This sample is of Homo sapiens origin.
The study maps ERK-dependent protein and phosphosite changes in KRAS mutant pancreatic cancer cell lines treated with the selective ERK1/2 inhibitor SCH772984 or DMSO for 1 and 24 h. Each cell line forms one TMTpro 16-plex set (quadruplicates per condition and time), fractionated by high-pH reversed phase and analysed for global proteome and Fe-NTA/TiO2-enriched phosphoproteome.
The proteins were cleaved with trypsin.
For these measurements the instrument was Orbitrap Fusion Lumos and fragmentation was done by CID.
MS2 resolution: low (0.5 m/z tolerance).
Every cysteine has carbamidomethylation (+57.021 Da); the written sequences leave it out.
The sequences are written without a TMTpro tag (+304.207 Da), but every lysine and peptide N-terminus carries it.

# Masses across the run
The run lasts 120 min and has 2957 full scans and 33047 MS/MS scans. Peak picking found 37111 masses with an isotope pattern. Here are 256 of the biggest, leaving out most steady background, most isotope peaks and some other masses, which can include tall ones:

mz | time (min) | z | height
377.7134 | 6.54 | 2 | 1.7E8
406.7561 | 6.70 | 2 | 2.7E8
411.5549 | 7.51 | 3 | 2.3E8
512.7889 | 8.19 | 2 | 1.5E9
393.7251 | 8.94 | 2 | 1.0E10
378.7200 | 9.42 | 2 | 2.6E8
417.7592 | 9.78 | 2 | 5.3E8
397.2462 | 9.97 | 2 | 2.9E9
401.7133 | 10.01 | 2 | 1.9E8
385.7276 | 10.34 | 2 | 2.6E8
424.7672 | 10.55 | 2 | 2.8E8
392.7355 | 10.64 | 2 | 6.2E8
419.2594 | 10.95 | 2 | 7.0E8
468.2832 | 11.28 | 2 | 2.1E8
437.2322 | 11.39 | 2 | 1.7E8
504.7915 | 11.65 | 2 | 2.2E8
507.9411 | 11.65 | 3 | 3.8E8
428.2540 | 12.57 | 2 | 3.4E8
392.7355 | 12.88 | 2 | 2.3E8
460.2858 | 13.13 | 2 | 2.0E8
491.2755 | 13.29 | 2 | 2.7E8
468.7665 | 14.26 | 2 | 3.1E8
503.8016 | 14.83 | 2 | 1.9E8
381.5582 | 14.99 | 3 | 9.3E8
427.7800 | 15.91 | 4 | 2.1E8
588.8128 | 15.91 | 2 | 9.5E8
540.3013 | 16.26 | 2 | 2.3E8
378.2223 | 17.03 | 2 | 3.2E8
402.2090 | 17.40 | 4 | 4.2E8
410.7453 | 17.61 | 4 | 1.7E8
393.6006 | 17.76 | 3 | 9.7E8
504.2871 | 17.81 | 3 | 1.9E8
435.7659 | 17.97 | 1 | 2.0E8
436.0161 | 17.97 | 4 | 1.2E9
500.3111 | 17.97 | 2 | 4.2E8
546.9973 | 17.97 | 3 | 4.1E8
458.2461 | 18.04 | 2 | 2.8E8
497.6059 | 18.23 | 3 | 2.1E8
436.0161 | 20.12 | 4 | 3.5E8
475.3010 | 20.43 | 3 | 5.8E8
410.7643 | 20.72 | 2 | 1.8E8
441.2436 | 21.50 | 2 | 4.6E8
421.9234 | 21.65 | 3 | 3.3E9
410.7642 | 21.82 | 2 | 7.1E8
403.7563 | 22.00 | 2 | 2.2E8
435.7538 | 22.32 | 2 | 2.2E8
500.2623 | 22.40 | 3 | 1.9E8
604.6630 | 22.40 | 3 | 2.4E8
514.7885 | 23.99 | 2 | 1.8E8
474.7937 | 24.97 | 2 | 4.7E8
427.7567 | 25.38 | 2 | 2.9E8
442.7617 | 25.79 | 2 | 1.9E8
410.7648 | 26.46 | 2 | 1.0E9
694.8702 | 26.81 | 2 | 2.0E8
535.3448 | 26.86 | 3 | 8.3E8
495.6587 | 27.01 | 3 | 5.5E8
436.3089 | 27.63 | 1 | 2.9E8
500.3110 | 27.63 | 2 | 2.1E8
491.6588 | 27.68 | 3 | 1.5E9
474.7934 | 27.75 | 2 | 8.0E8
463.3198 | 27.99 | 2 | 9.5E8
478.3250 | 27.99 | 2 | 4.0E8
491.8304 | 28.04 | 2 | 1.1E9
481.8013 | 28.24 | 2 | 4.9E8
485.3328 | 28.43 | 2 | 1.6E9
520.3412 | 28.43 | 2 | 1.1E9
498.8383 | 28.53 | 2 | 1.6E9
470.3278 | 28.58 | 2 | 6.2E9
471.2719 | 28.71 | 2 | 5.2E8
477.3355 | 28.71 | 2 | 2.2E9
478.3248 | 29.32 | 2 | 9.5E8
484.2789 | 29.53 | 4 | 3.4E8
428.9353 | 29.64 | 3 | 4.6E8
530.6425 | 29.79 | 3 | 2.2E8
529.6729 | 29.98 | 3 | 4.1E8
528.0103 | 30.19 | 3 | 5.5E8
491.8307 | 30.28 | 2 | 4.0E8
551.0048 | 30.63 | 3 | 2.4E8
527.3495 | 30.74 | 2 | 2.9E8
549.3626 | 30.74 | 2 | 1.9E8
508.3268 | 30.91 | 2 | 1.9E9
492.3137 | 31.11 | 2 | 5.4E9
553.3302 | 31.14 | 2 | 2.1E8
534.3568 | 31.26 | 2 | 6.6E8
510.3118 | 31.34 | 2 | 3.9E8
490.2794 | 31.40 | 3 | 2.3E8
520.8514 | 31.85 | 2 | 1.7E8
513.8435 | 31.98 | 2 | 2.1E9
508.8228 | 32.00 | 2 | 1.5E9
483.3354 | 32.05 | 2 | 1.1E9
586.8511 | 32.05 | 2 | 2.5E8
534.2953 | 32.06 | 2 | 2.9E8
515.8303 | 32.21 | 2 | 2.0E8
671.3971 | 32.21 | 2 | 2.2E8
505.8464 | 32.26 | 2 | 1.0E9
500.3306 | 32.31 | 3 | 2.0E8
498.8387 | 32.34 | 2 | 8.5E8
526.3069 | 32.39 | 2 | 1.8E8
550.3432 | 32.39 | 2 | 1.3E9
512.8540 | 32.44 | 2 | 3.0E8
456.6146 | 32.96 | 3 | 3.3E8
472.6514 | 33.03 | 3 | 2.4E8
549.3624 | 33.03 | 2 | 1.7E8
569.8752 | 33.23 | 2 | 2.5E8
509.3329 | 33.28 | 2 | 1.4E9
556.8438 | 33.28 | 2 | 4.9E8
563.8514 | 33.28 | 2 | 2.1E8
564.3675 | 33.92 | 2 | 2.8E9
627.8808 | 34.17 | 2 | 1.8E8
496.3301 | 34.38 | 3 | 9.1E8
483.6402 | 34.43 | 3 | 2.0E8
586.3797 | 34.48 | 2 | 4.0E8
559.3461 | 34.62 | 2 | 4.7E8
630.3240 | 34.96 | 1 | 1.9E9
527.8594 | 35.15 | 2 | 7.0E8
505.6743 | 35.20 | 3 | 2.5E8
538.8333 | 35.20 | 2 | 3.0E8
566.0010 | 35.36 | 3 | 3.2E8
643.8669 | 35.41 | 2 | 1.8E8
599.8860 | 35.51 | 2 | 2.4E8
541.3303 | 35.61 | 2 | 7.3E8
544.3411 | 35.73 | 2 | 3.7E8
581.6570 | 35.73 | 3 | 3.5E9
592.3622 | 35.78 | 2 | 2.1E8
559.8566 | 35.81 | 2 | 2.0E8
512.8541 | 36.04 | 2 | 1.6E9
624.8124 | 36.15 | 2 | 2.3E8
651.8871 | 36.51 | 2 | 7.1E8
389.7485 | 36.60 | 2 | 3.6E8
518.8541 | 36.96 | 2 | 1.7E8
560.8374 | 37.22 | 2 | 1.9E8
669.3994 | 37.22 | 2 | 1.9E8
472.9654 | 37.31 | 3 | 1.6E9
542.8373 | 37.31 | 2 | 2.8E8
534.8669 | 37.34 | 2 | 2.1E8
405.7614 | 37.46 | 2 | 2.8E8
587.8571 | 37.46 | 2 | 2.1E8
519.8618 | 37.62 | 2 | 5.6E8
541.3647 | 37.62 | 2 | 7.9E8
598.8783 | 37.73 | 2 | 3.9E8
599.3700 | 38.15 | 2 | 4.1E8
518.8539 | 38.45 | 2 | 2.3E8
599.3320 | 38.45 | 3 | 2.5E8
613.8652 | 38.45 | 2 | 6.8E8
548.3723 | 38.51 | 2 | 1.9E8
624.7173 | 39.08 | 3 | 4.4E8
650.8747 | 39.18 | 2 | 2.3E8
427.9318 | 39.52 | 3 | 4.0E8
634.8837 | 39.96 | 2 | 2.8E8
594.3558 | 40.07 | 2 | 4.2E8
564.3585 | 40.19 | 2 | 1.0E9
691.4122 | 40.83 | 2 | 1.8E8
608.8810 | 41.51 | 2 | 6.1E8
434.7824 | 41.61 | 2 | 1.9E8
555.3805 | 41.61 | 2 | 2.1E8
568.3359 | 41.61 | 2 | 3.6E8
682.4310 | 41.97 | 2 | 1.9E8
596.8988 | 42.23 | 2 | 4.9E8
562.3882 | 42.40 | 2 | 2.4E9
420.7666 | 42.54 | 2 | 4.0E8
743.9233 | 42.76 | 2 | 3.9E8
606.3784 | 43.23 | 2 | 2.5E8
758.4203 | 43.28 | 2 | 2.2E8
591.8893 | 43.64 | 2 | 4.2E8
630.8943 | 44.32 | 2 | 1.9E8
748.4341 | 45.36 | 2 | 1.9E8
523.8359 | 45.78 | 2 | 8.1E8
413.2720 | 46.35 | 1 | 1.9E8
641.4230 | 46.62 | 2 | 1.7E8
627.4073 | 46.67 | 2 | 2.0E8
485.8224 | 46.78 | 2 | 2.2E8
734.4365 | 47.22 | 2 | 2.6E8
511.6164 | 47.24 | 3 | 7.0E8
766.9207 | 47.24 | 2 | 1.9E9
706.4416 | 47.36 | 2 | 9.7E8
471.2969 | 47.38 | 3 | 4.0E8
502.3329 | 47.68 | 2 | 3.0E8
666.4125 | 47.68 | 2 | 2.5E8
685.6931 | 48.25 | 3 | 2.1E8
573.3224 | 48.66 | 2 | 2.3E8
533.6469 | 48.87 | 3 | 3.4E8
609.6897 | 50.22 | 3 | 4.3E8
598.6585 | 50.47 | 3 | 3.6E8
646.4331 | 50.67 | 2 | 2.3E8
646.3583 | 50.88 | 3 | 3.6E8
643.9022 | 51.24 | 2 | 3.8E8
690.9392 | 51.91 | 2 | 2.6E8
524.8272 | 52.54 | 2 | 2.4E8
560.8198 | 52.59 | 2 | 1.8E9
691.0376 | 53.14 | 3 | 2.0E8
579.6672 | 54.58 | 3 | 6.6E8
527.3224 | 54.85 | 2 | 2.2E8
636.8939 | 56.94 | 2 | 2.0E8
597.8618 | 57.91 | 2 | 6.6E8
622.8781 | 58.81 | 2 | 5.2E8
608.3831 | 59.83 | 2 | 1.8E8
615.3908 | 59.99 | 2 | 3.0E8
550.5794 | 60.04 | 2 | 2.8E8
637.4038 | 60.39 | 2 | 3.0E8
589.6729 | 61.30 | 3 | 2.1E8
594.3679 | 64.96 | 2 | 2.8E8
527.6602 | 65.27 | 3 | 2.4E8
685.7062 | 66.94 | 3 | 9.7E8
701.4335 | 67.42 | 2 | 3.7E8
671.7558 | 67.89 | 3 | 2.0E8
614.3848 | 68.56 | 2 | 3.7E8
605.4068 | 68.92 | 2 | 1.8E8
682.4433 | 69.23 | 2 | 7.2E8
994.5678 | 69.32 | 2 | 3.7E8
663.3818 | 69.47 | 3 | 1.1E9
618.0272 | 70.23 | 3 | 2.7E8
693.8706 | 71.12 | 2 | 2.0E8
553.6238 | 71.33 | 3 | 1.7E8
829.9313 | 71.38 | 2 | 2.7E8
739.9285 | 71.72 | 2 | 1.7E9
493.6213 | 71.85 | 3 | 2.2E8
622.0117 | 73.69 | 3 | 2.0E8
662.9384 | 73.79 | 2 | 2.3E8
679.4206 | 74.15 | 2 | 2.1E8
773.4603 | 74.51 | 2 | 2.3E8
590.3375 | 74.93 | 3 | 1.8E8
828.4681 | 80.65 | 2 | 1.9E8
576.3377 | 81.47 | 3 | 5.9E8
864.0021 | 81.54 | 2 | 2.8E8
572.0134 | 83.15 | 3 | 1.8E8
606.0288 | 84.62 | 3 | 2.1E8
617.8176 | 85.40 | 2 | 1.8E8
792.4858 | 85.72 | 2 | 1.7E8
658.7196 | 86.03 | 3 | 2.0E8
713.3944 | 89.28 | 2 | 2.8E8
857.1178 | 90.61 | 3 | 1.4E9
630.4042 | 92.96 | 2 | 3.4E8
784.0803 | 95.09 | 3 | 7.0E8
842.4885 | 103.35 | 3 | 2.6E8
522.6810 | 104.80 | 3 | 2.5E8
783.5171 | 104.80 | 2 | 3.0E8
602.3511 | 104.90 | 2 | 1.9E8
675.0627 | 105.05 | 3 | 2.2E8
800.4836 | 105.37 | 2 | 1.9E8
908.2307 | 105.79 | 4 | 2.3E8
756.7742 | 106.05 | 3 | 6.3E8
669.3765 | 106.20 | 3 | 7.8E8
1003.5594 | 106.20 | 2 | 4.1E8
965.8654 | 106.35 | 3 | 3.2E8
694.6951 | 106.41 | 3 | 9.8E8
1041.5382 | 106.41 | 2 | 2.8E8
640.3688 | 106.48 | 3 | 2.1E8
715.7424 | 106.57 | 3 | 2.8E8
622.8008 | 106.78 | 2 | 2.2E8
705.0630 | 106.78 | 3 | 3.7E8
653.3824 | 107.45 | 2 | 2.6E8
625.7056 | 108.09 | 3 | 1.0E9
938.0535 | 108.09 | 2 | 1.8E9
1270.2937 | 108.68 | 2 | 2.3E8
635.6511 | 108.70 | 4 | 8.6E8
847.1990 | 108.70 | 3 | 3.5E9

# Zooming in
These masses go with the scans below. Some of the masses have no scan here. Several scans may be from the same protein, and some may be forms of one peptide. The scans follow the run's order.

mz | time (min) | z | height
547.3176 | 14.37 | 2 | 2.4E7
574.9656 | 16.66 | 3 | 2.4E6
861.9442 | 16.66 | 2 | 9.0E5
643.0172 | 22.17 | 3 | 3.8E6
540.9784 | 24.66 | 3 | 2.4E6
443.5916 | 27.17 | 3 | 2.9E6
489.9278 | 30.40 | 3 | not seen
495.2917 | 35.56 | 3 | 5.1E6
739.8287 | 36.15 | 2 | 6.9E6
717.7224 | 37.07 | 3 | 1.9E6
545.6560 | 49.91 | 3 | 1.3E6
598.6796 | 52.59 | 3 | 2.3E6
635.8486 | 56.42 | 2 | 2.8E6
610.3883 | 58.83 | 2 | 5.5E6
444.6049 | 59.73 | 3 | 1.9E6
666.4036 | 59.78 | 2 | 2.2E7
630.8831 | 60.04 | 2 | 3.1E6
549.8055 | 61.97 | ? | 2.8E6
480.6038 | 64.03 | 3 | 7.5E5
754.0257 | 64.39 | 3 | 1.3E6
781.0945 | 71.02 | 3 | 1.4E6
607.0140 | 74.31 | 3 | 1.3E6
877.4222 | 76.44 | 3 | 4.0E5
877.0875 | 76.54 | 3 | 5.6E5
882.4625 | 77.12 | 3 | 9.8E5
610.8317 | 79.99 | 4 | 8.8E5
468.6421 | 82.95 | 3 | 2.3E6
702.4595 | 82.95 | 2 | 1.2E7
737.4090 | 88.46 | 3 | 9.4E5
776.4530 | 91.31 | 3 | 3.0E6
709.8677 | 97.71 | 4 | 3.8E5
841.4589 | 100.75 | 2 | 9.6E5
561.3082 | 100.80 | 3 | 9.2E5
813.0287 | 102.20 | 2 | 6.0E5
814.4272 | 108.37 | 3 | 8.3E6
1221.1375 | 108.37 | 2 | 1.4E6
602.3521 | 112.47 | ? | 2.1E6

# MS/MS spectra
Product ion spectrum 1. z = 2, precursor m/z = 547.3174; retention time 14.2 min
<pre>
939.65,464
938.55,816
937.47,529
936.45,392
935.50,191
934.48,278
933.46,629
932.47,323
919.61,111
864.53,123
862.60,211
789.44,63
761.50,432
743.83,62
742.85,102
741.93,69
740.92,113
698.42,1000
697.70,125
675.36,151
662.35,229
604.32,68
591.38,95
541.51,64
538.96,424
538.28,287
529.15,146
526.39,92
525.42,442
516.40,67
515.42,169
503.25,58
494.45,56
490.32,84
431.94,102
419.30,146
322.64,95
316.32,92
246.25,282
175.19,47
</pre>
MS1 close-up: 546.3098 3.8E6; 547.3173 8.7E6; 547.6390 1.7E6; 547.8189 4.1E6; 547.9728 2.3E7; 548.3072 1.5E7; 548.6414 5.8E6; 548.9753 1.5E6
Candidates, best first:
1. NATAVTGR, 0.99
Ion assignments:
y1 175.19
y5 503.25
y6 604.32
y7 675.36
b1 419.30
b2 490.32
b3 591.38
b4 662.35
b5 761.50
b6 862.60
b7 919.61
y3-NH3 316.32
precursor-H2O++ 538.28

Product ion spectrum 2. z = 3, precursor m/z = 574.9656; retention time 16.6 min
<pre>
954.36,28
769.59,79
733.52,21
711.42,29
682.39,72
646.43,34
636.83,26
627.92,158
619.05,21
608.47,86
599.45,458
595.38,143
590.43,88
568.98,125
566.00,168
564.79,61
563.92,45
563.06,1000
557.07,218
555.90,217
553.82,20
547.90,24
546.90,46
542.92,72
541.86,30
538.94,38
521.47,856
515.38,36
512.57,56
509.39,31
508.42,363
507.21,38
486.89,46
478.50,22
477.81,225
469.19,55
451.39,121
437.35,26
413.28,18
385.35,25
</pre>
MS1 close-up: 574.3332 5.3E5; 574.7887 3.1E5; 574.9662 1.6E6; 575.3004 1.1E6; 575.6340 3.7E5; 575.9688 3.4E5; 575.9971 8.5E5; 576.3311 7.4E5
Candidates, best first:
1. STAM[Oxidation]NESSSGK, 0.99
Ion assignments:
y1 451.39
y2 508.42
y3 595.38
y4 682.39
y5 769.59
y5++ 385.35
b4 711.42
b6++ 477.81
b7++ 521.47
b8++ 564.79
b9++ 608.47
b10++ 636.83
b8-H2O++ 555.90
b9-H2O++ 599.45
b10-H2O++ 627.92
precursor-H2O+++ 568.98
y2 isotope 509.39

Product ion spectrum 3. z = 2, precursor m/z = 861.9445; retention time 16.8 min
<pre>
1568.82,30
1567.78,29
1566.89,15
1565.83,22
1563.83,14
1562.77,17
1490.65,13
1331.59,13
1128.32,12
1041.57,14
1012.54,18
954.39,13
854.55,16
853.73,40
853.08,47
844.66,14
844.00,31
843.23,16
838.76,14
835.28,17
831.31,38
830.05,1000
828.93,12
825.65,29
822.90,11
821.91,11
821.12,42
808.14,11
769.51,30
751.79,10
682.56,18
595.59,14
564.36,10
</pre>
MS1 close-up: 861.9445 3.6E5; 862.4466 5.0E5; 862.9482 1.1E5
Candidates, best first:
1. STAM[Oxidation]NESSSGK, 0.90
Ion assignments:
y5 769.51
b5 825.65
b7 1041.57
precursor-H2O++ 853.08

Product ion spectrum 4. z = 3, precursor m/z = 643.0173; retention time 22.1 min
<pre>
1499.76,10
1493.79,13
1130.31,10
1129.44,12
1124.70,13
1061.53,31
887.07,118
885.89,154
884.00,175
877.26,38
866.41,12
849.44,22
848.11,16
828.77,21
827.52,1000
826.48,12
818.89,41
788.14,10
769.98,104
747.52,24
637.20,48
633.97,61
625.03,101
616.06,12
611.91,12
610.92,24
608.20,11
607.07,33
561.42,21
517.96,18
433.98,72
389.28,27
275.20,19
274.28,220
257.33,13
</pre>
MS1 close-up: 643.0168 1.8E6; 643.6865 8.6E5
Candidates, best first:
1. EKPASTNSDDVR, 0.99
Ion assignments:
y2 274.28
y3 389.28
y10 1061.53
y11 1493.79
y11++ 747.52
b2++ 433.98
b5++ 561.42
b9++ 769.98
b10++ 827.52
b11++ 877.26
b2-NH3 849.44
precursor-H2O+++ 637.20

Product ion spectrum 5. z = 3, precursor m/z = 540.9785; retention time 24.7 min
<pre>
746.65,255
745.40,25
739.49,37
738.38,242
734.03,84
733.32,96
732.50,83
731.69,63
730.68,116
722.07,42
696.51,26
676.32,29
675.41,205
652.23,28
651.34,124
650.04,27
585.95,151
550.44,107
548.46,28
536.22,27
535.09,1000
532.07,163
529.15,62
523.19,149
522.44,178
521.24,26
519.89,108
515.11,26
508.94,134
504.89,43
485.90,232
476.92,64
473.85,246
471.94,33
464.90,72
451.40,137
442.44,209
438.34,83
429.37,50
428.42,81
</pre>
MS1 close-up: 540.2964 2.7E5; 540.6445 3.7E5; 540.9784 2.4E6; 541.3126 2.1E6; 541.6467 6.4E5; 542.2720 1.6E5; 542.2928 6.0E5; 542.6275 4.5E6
Candidates, best first:
1. AGIEAHSEAK, 0.99
Ion assignments:
y1 451.40
y2 522.44
y3 651.34
y4 738.38
y5++ 438.34
y6++ 473.85
b4 675.41
b5 746.65
b6++ 442.44
b7++ 485.90
b8++ 550.44
b9++ or y8-H2O++ 585.95
precursor-H2O+++ 535.09
y3 isotope 652.23
b4 isotope 676.32
y4 isotope 739.49

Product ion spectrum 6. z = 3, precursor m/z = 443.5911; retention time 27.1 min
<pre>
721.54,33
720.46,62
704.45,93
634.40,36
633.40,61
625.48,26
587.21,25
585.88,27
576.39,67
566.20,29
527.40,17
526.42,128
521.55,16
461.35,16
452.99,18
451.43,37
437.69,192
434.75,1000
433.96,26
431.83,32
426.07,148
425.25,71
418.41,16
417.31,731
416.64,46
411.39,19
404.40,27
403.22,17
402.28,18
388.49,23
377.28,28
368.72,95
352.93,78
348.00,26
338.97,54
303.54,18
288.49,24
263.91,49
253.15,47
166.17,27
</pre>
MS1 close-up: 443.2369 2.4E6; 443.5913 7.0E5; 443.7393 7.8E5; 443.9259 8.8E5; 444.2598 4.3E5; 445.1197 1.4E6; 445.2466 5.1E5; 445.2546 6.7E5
Candidates, best first:
1. VGDQVTHIR, 0.99
Ion assignments:
y3 425.25
y4 526.42
y4++ 263.91
y5 625.48
y6++ 377.28
y7++ 434.75
b1 404.40
b3 576.39
b4 704.45
b4++ 352.93
y7-H2O++ 426.07
precursor-H2O+++ 437.69
y4 isotope 527.40

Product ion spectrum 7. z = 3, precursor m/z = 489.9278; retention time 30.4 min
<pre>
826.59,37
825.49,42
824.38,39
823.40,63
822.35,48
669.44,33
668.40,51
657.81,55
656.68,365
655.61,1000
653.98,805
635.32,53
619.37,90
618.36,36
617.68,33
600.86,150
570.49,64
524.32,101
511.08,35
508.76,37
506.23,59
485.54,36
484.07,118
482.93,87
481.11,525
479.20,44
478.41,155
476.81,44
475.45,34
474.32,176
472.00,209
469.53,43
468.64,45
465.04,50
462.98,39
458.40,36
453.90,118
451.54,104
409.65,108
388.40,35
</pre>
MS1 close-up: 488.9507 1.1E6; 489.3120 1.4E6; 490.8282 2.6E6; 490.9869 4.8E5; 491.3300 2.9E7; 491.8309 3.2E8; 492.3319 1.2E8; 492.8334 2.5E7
Candidates, best first: unknown

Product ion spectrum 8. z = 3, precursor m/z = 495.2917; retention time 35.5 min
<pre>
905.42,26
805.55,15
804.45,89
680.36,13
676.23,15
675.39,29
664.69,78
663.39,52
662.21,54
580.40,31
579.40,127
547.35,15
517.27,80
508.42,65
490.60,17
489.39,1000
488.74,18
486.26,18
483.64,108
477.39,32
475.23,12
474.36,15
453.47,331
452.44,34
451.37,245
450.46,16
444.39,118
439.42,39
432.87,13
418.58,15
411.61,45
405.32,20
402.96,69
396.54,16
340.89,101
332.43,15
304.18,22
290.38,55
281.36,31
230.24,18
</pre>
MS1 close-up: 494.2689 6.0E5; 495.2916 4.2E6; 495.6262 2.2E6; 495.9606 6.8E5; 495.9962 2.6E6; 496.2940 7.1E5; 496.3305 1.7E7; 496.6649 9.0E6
Candidates, best first:
1. IEQETQK, 0.95
2. LQEETGAK, 0.05
Ion assignments for the leading candidate:
y1 451.37
y2 579.40
y2++ 290.38
y3++ 340.89
b2 547.35
b3 675.39
b4 804.45
b4++ 402.96
b5 905.42
b5++ 453.47
b6++ 517.27
b5-H2O++ 444.39
b6-H2O++ 508.42
precursor-H2O+++ 489.39
y1 isotope 452.44
y2 isotope 580.40
b3 isotope 676.23
b4 isotope 805.55

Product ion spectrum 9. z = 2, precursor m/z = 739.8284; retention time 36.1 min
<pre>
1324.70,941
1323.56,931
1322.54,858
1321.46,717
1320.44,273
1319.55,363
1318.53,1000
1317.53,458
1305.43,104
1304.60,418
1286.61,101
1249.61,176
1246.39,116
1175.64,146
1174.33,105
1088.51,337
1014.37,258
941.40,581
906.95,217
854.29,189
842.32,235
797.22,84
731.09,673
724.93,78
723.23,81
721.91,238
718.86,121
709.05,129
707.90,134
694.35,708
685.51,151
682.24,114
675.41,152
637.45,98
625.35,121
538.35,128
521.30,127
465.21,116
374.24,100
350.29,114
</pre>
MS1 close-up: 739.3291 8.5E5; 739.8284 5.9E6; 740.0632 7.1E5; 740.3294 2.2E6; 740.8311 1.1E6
Candidates, best first:
1. CCGCVFSER, 0.99
Ion assignments:
y4 538.35
y5 637.45
y6 797.22
y7 854.29
y8 1014.37
b1 465.21
b2 625.35
b3 682.24
b4 842.32
b5 941.40
b6 1088.51
b7 1175.64
b8 1304.60
y3-NH3 374.24
y4-NH3 521.30
b8-H2O 1286.61
precursor-H2O++ 731.09
b8 isotope 1305.43

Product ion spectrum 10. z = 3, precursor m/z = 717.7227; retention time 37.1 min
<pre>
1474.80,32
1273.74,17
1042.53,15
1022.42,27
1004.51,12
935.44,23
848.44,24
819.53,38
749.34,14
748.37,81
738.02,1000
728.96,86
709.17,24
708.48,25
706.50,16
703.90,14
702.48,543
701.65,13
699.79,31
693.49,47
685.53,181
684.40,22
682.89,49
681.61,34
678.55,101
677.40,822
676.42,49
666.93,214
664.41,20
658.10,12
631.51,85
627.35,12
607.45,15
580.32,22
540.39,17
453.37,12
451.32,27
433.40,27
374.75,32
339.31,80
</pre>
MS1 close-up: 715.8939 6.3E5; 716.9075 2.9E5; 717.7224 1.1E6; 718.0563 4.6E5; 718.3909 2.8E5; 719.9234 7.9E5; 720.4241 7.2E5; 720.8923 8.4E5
Candidates, best first:
1. QSSGPSSSPAAAAAPEK, 0.99
Ion assignments:
y1 451.32
y2 580.32
y3 677.40
y3++ 339.31
y4 748.37
y4++ 374.75
y5 819.53
b4 664.41
b6 848.44
b7 935.44
b8 1022.42
b11++ 631.51
b12++ 666.93
b13++ 702.48
b14 1474.80
b14++ 738.02
b13-H2O++ 693.49
b14-H2O++ 728.96
y3 isotope 678.55
y4 isotope 749.34

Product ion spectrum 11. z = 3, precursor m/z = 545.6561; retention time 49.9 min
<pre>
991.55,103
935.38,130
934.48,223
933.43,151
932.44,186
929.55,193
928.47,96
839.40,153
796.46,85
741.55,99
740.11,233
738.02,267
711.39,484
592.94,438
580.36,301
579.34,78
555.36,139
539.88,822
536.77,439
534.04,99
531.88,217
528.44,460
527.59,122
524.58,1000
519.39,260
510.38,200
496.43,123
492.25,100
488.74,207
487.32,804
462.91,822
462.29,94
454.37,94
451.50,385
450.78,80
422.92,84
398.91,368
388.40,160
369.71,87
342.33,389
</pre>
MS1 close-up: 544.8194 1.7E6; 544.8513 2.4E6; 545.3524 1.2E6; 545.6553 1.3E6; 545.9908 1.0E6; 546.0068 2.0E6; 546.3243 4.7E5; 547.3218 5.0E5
Candidates, best first:
1. LHQLQMEK, 0.99
Ion assignments:
y1 451.50
y2 580.36
y3 711.39
y4 839.40
b2 555.36
b3++ 342.33
b4 796.46
b4++ 398.91
b5++ 462.91
b6++ 528.44
b7++ 592.94
y6-H2O++ 531.88
b6-H2O++ 519.39
precursor-H2O+++ 539.88

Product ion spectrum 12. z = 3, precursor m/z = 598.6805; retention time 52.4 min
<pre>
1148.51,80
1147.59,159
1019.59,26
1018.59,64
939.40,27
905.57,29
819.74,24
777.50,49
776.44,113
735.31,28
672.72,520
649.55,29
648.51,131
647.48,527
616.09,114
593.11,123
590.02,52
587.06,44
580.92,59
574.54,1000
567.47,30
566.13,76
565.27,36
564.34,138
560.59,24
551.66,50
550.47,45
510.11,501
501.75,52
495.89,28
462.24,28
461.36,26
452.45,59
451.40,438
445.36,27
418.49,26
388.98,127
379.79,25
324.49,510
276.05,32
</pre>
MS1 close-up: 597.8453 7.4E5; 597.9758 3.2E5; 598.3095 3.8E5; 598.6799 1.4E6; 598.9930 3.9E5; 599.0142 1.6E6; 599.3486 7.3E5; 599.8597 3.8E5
Candidates, best first:
1. NSVGENIEPVK, 0.99
Ion assignments:
y1 451.40
y2 550.47
y3 647.48
y3++ 324.49
y4 776.44
y4++ 388.98
y5++ 445.36
b6 905.57
b7 1018.59
b7++ 510.11
b8 1147.59
b8++ 574.54
b10++ 672.72
precursor-H2O+++ 593.11
y1 isotope 452.45
y3 isotope 648.51
y4 isotope 777.50
b7 isotope 1019.59
b8 isotope 1148.51

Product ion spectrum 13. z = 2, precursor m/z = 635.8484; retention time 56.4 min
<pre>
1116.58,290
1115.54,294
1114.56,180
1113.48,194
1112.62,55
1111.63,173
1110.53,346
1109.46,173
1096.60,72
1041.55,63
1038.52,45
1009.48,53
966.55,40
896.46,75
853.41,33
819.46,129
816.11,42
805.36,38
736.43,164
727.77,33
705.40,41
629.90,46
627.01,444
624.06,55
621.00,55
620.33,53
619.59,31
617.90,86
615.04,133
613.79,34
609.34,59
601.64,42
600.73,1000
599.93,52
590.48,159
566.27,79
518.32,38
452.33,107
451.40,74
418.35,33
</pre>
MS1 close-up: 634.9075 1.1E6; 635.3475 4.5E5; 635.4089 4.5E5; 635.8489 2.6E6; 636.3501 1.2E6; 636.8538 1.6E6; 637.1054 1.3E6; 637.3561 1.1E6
Candidates, best first:
1. FNAVCLSR, 0.95
Ion assignments:
y6 705.40
y7 819.46
b1 452.33
b2 566.27
b4 736.43
b5 896.46
b6 1009.48
b7 1096.60
y4-NH3 518.32
b3-NH3 620.33
a3 609.34
precursor-H2O++ 627.01

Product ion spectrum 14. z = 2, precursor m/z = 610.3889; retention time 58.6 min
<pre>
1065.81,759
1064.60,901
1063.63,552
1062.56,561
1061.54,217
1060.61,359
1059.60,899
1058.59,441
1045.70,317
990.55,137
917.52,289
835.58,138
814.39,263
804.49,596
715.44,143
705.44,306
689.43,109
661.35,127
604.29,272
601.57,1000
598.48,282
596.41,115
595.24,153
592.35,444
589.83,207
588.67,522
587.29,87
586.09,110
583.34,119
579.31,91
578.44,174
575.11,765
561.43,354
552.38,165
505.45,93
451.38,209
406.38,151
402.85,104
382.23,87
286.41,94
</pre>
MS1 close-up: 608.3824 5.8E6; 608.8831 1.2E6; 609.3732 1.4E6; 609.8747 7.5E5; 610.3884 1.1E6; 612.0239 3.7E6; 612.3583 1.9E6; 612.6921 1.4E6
Candidates, best first:
1. TVSLVLQR, 0.99
Ion assignments:
y6 715.44
y7 814.39
b1 406.38
b2 505.45
b3 592.35
b4 705.44
b5 804.49
b6 917.52
b7 1045.70
precursor-H2O++ 601.57

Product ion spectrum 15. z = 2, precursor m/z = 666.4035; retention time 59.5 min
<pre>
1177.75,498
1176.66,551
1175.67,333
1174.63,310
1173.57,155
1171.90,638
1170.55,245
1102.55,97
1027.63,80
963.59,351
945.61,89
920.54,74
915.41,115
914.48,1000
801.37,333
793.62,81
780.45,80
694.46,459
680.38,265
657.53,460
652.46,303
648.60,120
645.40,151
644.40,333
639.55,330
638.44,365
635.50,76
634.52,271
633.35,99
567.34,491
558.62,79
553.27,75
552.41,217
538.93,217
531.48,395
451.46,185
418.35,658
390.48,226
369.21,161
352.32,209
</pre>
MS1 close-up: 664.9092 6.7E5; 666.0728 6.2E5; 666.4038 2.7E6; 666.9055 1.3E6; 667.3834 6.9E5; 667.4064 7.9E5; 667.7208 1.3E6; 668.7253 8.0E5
Candidates, best first:
1. IIYPTAPPR, 0.98
Ion assignments:
y3 369.21
y6 638.44
y7 801.37
y8 914.48
b1 418.35
b2 531.48
b3 694.46
b6 963.59
b6-H2O 945.61
precursor-H2O++ 657.53
y8 isotope 915.41

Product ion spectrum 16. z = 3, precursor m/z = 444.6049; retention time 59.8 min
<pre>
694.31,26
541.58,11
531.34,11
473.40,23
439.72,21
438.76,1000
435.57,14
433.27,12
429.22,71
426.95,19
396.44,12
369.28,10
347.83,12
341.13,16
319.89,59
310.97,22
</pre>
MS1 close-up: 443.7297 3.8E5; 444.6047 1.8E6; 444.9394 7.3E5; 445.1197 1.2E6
Candidates, best first:
1. IIYPTAPPR, 0.95
Ion assignments:
y6++ 319.89
b3 694.31
b6-H2O++ 473.40
precursor-H2O+++ 438.76

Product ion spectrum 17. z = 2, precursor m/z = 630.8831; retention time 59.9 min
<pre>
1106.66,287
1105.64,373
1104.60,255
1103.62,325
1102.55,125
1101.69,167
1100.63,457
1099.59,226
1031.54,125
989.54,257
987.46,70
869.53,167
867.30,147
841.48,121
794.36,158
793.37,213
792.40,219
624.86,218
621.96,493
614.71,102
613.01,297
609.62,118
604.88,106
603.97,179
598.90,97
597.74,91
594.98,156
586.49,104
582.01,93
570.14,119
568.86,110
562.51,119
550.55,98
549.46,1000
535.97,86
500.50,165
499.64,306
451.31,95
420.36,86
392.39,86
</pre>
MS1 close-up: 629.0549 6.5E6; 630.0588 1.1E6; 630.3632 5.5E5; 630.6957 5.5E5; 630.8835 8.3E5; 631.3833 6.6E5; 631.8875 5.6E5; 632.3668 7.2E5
Candidates, best first:
1. SGLLSGGLPR, 0.99
Ion assignments:
y5 499.64
y6 586.49
y9 869.53
b1 392.39
b3 562.51
b8 989.54
precursor-H2O++ 621.96

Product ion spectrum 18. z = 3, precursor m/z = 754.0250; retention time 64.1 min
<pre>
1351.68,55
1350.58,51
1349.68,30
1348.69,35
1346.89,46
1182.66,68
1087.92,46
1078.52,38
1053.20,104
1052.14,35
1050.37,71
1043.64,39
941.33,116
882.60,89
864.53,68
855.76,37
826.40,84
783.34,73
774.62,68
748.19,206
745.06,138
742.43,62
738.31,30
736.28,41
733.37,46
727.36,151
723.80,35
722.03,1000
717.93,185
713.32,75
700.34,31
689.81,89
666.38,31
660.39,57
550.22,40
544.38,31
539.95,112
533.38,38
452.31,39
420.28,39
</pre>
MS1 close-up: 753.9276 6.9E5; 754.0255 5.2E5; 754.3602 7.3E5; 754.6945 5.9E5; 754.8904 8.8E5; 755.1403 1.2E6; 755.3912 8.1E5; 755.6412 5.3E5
Candidates, best first:
1. LDSYVNADHDLYCNTR, 0.99
Ion assignments:
y4 550.22
y5 713.32
y6 826.40
y7 941.33
y8 1078.52
y8++ 539.95
y11++ 689.81
b2 533.38
b4 783.34
b5 882.60
b8 1182.66
b9++ 660.39
b10++ 717.93
b11++ 774.62
b15++ 1043.64
precursor-H2O+++ 748.19

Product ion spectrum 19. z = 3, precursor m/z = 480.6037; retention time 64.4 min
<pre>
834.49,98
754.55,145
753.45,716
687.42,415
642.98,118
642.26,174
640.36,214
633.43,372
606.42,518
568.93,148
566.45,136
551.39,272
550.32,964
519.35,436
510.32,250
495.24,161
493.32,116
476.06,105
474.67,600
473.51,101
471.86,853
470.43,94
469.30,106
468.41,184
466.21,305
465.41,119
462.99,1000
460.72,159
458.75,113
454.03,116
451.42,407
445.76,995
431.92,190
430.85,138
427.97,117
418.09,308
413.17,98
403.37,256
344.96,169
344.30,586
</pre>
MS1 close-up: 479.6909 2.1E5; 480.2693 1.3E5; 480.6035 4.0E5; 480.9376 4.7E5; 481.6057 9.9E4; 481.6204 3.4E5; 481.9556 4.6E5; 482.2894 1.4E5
Candidates, best first:
1. STLFHFVER, 0.99
Ion assignments:
y3 403.37
y4 550.32
y5 687.42
y5++ 344.30
y6 834.49
y6++ 418.09
b2 493.32
b3 606.42
b4 753.45
b5++ 445.76
b6++ 519.35
b7++ 568.93
b8++ 633.43
b6-H2O++ 510.32
a2 or y7-H2O++ 465.41
y4 isotope 551.39
b4 isotope 754.55

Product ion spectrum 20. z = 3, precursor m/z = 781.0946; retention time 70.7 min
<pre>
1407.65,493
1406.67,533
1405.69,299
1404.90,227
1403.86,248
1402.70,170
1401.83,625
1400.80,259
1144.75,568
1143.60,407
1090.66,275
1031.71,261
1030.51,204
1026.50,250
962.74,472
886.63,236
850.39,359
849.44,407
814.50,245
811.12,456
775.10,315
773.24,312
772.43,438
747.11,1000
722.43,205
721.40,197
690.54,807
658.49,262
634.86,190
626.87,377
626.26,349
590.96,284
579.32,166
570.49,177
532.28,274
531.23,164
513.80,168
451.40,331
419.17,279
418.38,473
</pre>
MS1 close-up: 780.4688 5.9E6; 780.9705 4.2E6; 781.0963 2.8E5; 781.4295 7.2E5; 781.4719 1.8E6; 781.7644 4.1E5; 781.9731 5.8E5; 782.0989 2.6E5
Candidates, best first:
1. QHLGATGGPGAQLGASFLQAR, 0.99
Ion assignments:
y6 721.40
y8 849.44
y9 962.74
y10 1090.66
y13++ 658.49
y19++ 886.63
b2 570.49
b8 1026.50
b8++ 513.80
b10++ 590.96
b11++ 626.26
b12++ 690.54
b13++ 747.11
b15++ 811.12
b4-H2O 722.43

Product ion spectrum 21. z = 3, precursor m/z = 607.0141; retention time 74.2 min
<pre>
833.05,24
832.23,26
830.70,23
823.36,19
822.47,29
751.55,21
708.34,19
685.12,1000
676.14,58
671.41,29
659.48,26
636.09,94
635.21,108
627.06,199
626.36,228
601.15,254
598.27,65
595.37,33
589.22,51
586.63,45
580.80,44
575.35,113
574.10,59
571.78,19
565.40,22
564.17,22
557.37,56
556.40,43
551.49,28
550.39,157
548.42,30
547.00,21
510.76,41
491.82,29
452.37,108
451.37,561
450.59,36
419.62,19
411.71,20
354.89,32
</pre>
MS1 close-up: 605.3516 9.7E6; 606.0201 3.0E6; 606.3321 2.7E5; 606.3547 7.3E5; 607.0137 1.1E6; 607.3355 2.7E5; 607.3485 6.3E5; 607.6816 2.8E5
Candidates, best first:
1. LLQYCETGVK, 0.99
Ion assignments:
y1 451.37
y2 550.39
y7++ 580.80
b3 659.48
b4 822.47
b5++ 491.82
b6++ 556.40
b8++ 635.21
b9++ 685.12
b8-H2O++ 626.36
precursor-H2O+++ 601.15
y1 isotope 452.37
y2 isotope 551.49
b4 isotope 823.36

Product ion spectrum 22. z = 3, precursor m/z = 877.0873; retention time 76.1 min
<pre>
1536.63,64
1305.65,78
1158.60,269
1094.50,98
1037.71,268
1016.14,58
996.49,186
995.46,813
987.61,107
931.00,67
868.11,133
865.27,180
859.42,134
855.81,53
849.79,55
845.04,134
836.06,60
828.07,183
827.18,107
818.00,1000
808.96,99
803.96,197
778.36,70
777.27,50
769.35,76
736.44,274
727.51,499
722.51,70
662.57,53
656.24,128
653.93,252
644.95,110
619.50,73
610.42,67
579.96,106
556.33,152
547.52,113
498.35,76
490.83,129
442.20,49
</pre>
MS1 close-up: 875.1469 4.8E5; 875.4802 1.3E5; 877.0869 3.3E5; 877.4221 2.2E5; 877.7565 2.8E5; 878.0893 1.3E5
Candidates, best first:
1. HNPPDDIGSSFYPELGSYSSR, 0.99
Ion assignments:
y6 656.24
y7 769.35
y9 995.46
y9++ 498.35
y10 1158.60
y10++ 579.96
y11 1305.65
y14 1536.63
y19++ 1037.71
y20++ 1094.50
b1 442.20
b2 556.33
b6++ 490.83
b7++ 547.52
b9++ 619.50
b11++ 736.44
b12++ 818.00
b14++ 931.00
b15++ 987.61
b16++ 1016.14
b11-H2O++ 727.51
b12-H2O++ 808.96
a4 722.51
y9 isotope 996.49

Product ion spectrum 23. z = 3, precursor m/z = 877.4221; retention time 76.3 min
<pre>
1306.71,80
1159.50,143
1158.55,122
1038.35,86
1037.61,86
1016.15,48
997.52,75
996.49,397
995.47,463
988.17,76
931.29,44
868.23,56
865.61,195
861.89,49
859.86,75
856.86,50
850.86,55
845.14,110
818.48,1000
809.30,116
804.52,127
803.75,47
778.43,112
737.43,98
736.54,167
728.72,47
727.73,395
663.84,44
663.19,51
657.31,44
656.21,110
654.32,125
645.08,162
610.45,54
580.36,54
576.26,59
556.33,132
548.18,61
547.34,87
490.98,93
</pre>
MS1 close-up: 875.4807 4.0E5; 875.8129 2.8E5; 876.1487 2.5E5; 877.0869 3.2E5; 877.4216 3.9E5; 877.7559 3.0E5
Candidates, best first:
1. HNPPDDIGSSFYPELGSYSSR with an M+1 precursor, 0.98
Ion assignments:
y6 656.21
y9 995.47
y10 1158.55
y19++ 1037.61
b2 556.33
b6++ 490.98
b7++ 547.34
b11++ 736.54
b16++ 1016.15
b10-H2O 1306.71
b11-H2O++ or b11-NH3++ 727.73
y6 isotope 657.31

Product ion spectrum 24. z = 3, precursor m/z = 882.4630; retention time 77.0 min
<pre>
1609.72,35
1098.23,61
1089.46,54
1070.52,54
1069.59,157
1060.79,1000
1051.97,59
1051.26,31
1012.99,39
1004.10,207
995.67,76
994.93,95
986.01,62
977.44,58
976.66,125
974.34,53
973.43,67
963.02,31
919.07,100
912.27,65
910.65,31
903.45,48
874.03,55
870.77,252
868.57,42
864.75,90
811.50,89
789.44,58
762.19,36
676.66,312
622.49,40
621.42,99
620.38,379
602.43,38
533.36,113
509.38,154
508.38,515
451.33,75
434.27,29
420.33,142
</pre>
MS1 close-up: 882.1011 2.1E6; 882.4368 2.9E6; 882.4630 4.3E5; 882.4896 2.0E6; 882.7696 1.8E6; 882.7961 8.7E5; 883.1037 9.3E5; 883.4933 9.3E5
Candidates, best first:
1. YQESQEPLNEVNSFPQK, 0.90
Ion assignments:
y1 451.33
y3 676.66
y5 910.65
b6 1069.59
b10++ 762.19
b11++ 811.50
b12++ 868.57
b13++ 912.27
b16++ 1098.23
y1-NH3 434.27
b14-H2O++ 976.66
b6 isotope 1070.52

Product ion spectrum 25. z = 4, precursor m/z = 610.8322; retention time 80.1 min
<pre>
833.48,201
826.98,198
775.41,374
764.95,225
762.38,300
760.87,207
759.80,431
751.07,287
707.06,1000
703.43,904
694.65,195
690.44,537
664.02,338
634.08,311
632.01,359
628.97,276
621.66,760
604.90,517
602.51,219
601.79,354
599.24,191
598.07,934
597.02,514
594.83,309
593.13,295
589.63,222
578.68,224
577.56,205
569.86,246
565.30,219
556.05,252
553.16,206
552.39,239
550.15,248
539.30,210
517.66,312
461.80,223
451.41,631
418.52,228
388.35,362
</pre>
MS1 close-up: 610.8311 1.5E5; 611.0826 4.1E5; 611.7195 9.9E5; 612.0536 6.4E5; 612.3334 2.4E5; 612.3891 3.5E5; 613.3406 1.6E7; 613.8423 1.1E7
Candidates, best first:
1. ATLNAFLYHMGQHSNK, 0.99
Ion assignments:
y1 451.41
y2 565.30
y8++ 621.66
y9++ 703.43
y10++ 759.80
y11++ 833.48
b5 775.41
b11++ 762.38

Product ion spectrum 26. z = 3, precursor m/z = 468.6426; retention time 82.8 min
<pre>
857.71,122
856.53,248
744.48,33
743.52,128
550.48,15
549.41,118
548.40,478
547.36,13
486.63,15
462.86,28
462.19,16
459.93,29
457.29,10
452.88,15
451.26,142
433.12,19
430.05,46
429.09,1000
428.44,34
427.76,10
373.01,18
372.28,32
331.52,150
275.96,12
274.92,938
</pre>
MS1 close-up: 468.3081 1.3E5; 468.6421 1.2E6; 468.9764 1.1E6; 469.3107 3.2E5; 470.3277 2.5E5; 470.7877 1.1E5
Candidates, best first:
1. IDPLLPK, 0.85
Ion assignments:
y1 451.26
y2 548.40
y2++ 274.92
y3++ 331.52
b4 743.52
b4++ 372.28
b5 856.53
b5++ 429.09
precursor-H2O+++ 462.86
y2 isotope 549.41
b4 isotope 744.48
b5 isotope 857.71

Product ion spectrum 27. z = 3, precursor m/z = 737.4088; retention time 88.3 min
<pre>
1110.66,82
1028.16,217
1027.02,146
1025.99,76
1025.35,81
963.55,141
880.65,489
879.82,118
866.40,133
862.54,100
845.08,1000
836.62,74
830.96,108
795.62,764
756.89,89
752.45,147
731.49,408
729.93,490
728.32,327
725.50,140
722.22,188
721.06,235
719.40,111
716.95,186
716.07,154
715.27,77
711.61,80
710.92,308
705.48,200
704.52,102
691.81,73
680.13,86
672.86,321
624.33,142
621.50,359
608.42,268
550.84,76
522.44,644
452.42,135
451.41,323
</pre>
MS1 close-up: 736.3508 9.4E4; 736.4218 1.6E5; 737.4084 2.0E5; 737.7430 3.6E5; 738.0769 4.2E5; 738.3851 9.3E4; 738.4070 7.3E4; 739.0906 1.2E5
Candidates, best first:
1. FPSLLTHN[Deamidated]ENMVAK, 0.98
Ion assignments:
y1 451.41
y2 522.44
y3 621.50
y4 752.45
y5 866.40
y7 1110.66
y8++ 624.33
b5 862.54
b6 963.55
b7++ 550.84
b9++ 672.86
b10++ 729.93
b11++ 795.62
b12++ 845.08
b10-H2O++ 721.06
b8++ or a3 608.42

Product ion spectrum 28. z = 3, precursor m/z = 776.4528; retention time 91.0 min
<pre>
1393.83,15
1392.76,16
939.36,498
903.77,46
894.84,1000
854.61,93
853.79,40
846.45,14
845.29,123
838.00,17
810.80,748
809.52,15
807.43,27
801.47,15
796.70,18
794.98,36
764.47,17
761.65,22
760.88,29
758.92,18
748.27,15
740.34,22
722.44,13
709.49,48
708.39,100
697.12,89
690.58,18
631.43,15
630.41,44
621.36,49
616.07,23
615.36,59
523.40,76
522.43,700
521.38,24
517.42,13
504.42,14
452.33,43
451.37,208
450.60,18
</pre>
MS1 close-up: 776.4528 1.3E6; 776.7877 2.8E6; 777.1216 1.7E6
Candidates, best first:
1. VILPQTSDAYQVSVAK, 0.99
Ion assignments:
y1 451.37
y2 522.43
y3 621.36
y4 708.39
y5 807.43
b3 630.41
b9++ 615.36
b10 1392.76
b10++ 697.12
b11++ 760.88
b12++ 810.80
b13++ 853.79
b15++ 939.36
b14-H2O++ 894.84
b13-H2O++ or b13-NH3++ 845.29
y1 isotope 452.33
y2 isotope 523.40
b3 isotope 631.43
b10 isotope 1393.83

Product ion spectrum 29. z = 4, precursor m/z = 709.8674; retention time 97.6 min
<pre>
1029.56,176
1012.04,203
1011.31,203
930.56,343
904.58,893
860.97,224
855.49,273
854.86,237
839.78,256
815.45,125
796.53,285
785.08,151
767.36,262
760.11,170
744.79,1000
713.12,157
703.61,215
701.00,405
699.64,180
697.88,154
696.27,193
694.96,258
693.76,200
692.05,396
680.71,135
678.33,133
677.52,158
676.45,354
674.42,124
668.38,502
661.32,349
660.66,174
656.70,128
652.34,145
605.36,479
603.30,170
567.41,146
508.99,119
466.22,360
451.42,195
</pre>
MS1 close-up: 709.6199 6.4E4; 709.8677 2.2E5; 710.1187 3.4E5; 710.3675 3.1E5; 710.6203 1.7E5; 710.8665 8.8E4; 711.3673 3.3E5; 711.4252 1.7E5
Candidates, best first:
1. QGDPNYHPVLPWVVDFTTPHGR, 0.99
Ion assignments:
y4 466.22
y5 567.41
y6 668.38
y7 815.45
y8 930.56
y9 1029.56
y15++ 860.97
y19+++ 744.79
b3 605.36
b13++ 904.58
a4 or y17+++ 674.42
y17++ or b15++ 1011.31

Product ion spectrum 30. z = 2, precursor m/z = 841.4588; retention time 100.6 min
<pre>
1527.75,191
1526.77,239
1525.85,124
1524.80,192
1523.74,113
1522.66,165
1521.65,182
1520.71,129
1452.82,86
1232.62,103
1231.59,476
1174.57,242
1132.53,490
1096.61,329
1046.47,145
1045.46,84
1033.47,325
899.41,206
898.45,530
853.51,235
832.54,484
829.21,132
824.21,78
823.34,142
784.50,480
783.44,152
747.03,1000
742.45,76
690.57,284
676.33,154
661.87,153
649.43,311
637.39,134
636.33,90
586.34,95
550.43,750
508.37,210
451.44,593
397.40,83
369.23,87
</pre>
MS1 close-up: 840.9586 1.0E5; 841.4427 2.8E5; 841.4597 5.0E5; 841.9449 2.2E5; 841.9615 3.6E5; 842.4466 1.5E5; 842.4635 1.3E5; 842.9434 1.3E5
Candidates, best first:
1. PSFFDFEGK, 0.99
Ion assignments:
y1 451.44
y2 508.37
y3 637.39
y4 784.50
y6 1046.47
b3 636.33
b4 783.44
b5 898.45
b6 1045.46
b7 1174.57
b8 1231.59
precursor-H2O++ 832.54
b8 isotope 1232.62

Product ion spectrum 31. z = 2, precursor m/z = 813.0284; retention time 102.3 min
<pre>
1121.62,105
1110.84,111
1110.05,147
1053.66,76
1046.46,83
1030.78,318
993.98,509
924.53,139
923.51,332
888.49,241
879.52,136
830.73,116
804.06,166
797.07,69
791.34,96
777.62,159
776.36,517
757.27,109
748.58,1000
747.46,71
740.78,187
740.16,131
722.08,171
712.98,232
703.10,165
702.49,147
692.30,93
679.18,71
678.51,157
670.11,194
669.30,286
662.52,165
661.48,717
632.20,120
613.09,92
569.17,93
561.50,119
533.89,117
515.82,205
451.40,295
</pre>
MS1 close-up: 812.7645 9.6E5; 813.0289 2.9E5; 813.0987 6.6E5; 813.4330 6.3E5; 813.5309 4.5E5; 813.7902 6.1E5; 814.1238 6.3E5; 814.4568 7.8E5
Candidates, best first:
1. SILTTLIQK, 0.90
Ion assignments:
y1 451.40
y3 692.30
y5-H2O 888.49
precursor-H2O++ 804.06

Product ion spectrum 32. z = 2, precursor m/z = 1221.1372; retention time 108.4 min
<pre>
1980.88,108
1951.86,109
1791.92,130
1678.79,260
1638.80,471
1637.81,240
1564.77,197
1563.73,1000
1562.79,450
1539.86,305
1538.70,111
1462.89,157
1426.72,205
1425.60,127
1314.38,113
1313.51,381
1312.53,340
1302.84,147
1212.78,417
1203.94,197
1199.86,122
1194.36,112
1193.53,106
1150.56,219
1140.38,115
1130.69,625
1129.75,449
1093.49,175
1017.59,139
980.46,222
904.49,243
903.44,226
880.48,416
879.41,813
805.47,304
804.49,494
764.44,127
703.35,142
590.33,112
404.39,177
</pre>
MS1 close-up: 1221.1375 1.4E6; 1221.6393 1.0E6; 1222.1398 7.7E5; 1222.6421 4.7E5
Candidates, best first:
1. VSCLDTCGDLLVTLQSLSR, 0.99
Ion assignments:
y5 590.33
y6 703.35
y7 804.49
y8 903.44
y10 1129.75
y14 1562.79
b1 404.39
b4 764.44
b5 879.41
b6 980.46
b7 1140.38
b9 1312.53
b10 1425.60
b11 1538.70
b12 1637.81
y7 isotope 805.47
b5 isotope 880.48

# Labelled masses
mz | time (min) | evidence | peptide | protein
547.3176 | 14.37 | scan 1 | NATAVTGR | ATAD3B (or a close relative)
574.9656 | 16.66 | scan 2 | STAM[Oxidation]NESSSGK | RTF2
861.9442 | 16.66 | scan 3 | STAM[Oxidation]NESSSGK | RTF2
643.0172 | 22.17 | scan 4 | EKPASTNSDDVR | G6PD
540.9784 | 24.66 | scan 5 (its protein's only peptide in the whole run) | AGIEAHSEAK | MCUB (rests on one peptide)
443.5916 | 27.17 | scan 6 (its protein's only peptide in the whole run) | VGDQVTHIR | PTPN6 (rests on one peptide)
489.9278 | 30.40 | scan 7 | unknown | -
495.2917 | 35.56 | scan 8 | IEQETQK | ROCK2
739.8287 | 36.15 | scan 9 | CCGCVFSER | RTF2
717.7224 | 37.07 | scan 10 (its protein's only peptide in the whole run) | QSSGPSSSPAAAAAPEK | CLIP2 (rests on one peptide)
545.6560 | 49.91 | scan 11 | LHQLQMEK | SYNE2
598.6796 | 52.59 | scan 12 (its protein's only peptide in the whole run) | NSVGENIEPVK | PMS1 (rests on one peptide)
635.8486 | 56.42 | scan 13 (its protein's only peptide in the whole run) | FNAVCLSR | AGRN (rests on one peptide)
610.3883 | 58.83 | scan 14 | TVSLVLQR | ACBD6
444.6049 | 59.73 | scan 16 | IIYPTAPPR | LYPLAL1
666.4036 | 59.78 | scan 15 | IIYPTAPPR | LYPLAL1
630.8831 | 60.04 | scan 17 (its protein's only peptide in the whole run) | SGLLSGGLPR | B4GALT7 (rests on one peptide)
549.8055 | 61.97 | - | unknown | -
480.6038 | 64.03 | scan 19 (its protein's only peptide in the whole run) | STLFHFVER | JCAD (rests on one peptide)
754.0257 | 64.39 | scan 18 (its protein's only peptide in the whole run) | LDSYVNADHDLYCNTR | GEMIN8 (rests on one peptide)
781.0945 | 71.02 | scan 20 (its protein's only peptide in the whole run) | QHLGATGGPGAQLGASFLQAR | CLN6 (rests on one peptide)
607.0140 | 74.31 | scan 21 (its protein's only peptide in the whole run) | LLQYCETGVK | ALDH1L2 (rests on one peptide)
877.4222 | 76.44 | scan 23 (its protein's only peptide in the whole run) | HNPPDDIGSSFYPELGSYSSR with an M+1 precursor | MANEA (rests on one peptide)
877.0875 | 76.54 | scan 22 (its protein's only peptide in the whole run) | HNPPDDIGSSFYPELGSYSSR | MANEA (rests on one peptide)
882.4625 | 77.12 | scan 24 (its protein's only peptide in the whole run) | YQESQEPLNEVNSFPQK | VRK2 (rests on one peptide)
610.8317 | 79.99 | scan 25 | ATLNAFLYHMGQHSNK | ATAD3B
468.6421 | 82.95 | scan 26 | IDPLLPK | MRPL1
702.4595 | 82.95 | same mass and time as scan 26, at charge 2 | IDPLLPK | MRPL1
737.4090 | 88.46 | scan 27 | FPSLLTHN[Deamidated]ENMVAK | RPL10A
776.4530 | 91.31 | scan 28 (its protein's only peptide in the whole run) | VILPQTSDAYQVSVAK | ADGRG6 (rests on one peptide)
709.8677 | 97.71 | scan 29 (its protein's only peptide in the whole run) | QGDPNYHPVLPWVVDFTTPHGR | WDR81 (rests on one peptide)
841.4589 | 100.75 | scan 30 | PSFFDFEGK | ACBD6
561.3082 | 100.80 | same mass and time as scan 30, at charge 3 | PSFFDFEGK | ACBD6
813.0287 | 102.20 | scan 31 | SILTTLIQK | SYNE2
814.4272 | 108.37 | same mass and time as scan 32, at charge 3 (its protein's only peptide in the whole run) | VSCLDTCGDLLVTLQSLSR | NOMO1 (or a close relative) (rests on one peptide)
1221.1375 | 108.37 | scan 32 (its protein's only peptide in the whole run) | VSCLDTCGDLLVTLQSLSR | NOMO1 (or a close relative) (rests on one peptide)
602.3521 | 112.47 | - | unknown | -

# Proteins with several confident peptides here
- Scans 1 and 25: 2 peptides of ATPase family AAA domain-containing protein 3B (ATAD3B, Q5T9A4). These scans cover residues 266-273 and 431-446 of its 648 residues. 1 of the peptides could also come from a close relative.
- Scans 2, 3 and 9: 2 peptides of Replication termination factor 2 (RTF2, Q9BY42). These scans cover residues 139-147 and 246-256 of its 306 residues.
- Scans 11 and 31: 2 peptides of Nesprin-2 (SYNE2, Q8WXH0). These scans cover residues 1545-1553 and 5051-5058 of its 6885 residues.
- Scans 14 and 30: 2 peptides of Acyl-CoA-binding domain-containing protein 6 (ACBD6, Q9BR61). These scans cover residues 85-93 and 269-276 of its 282 residues.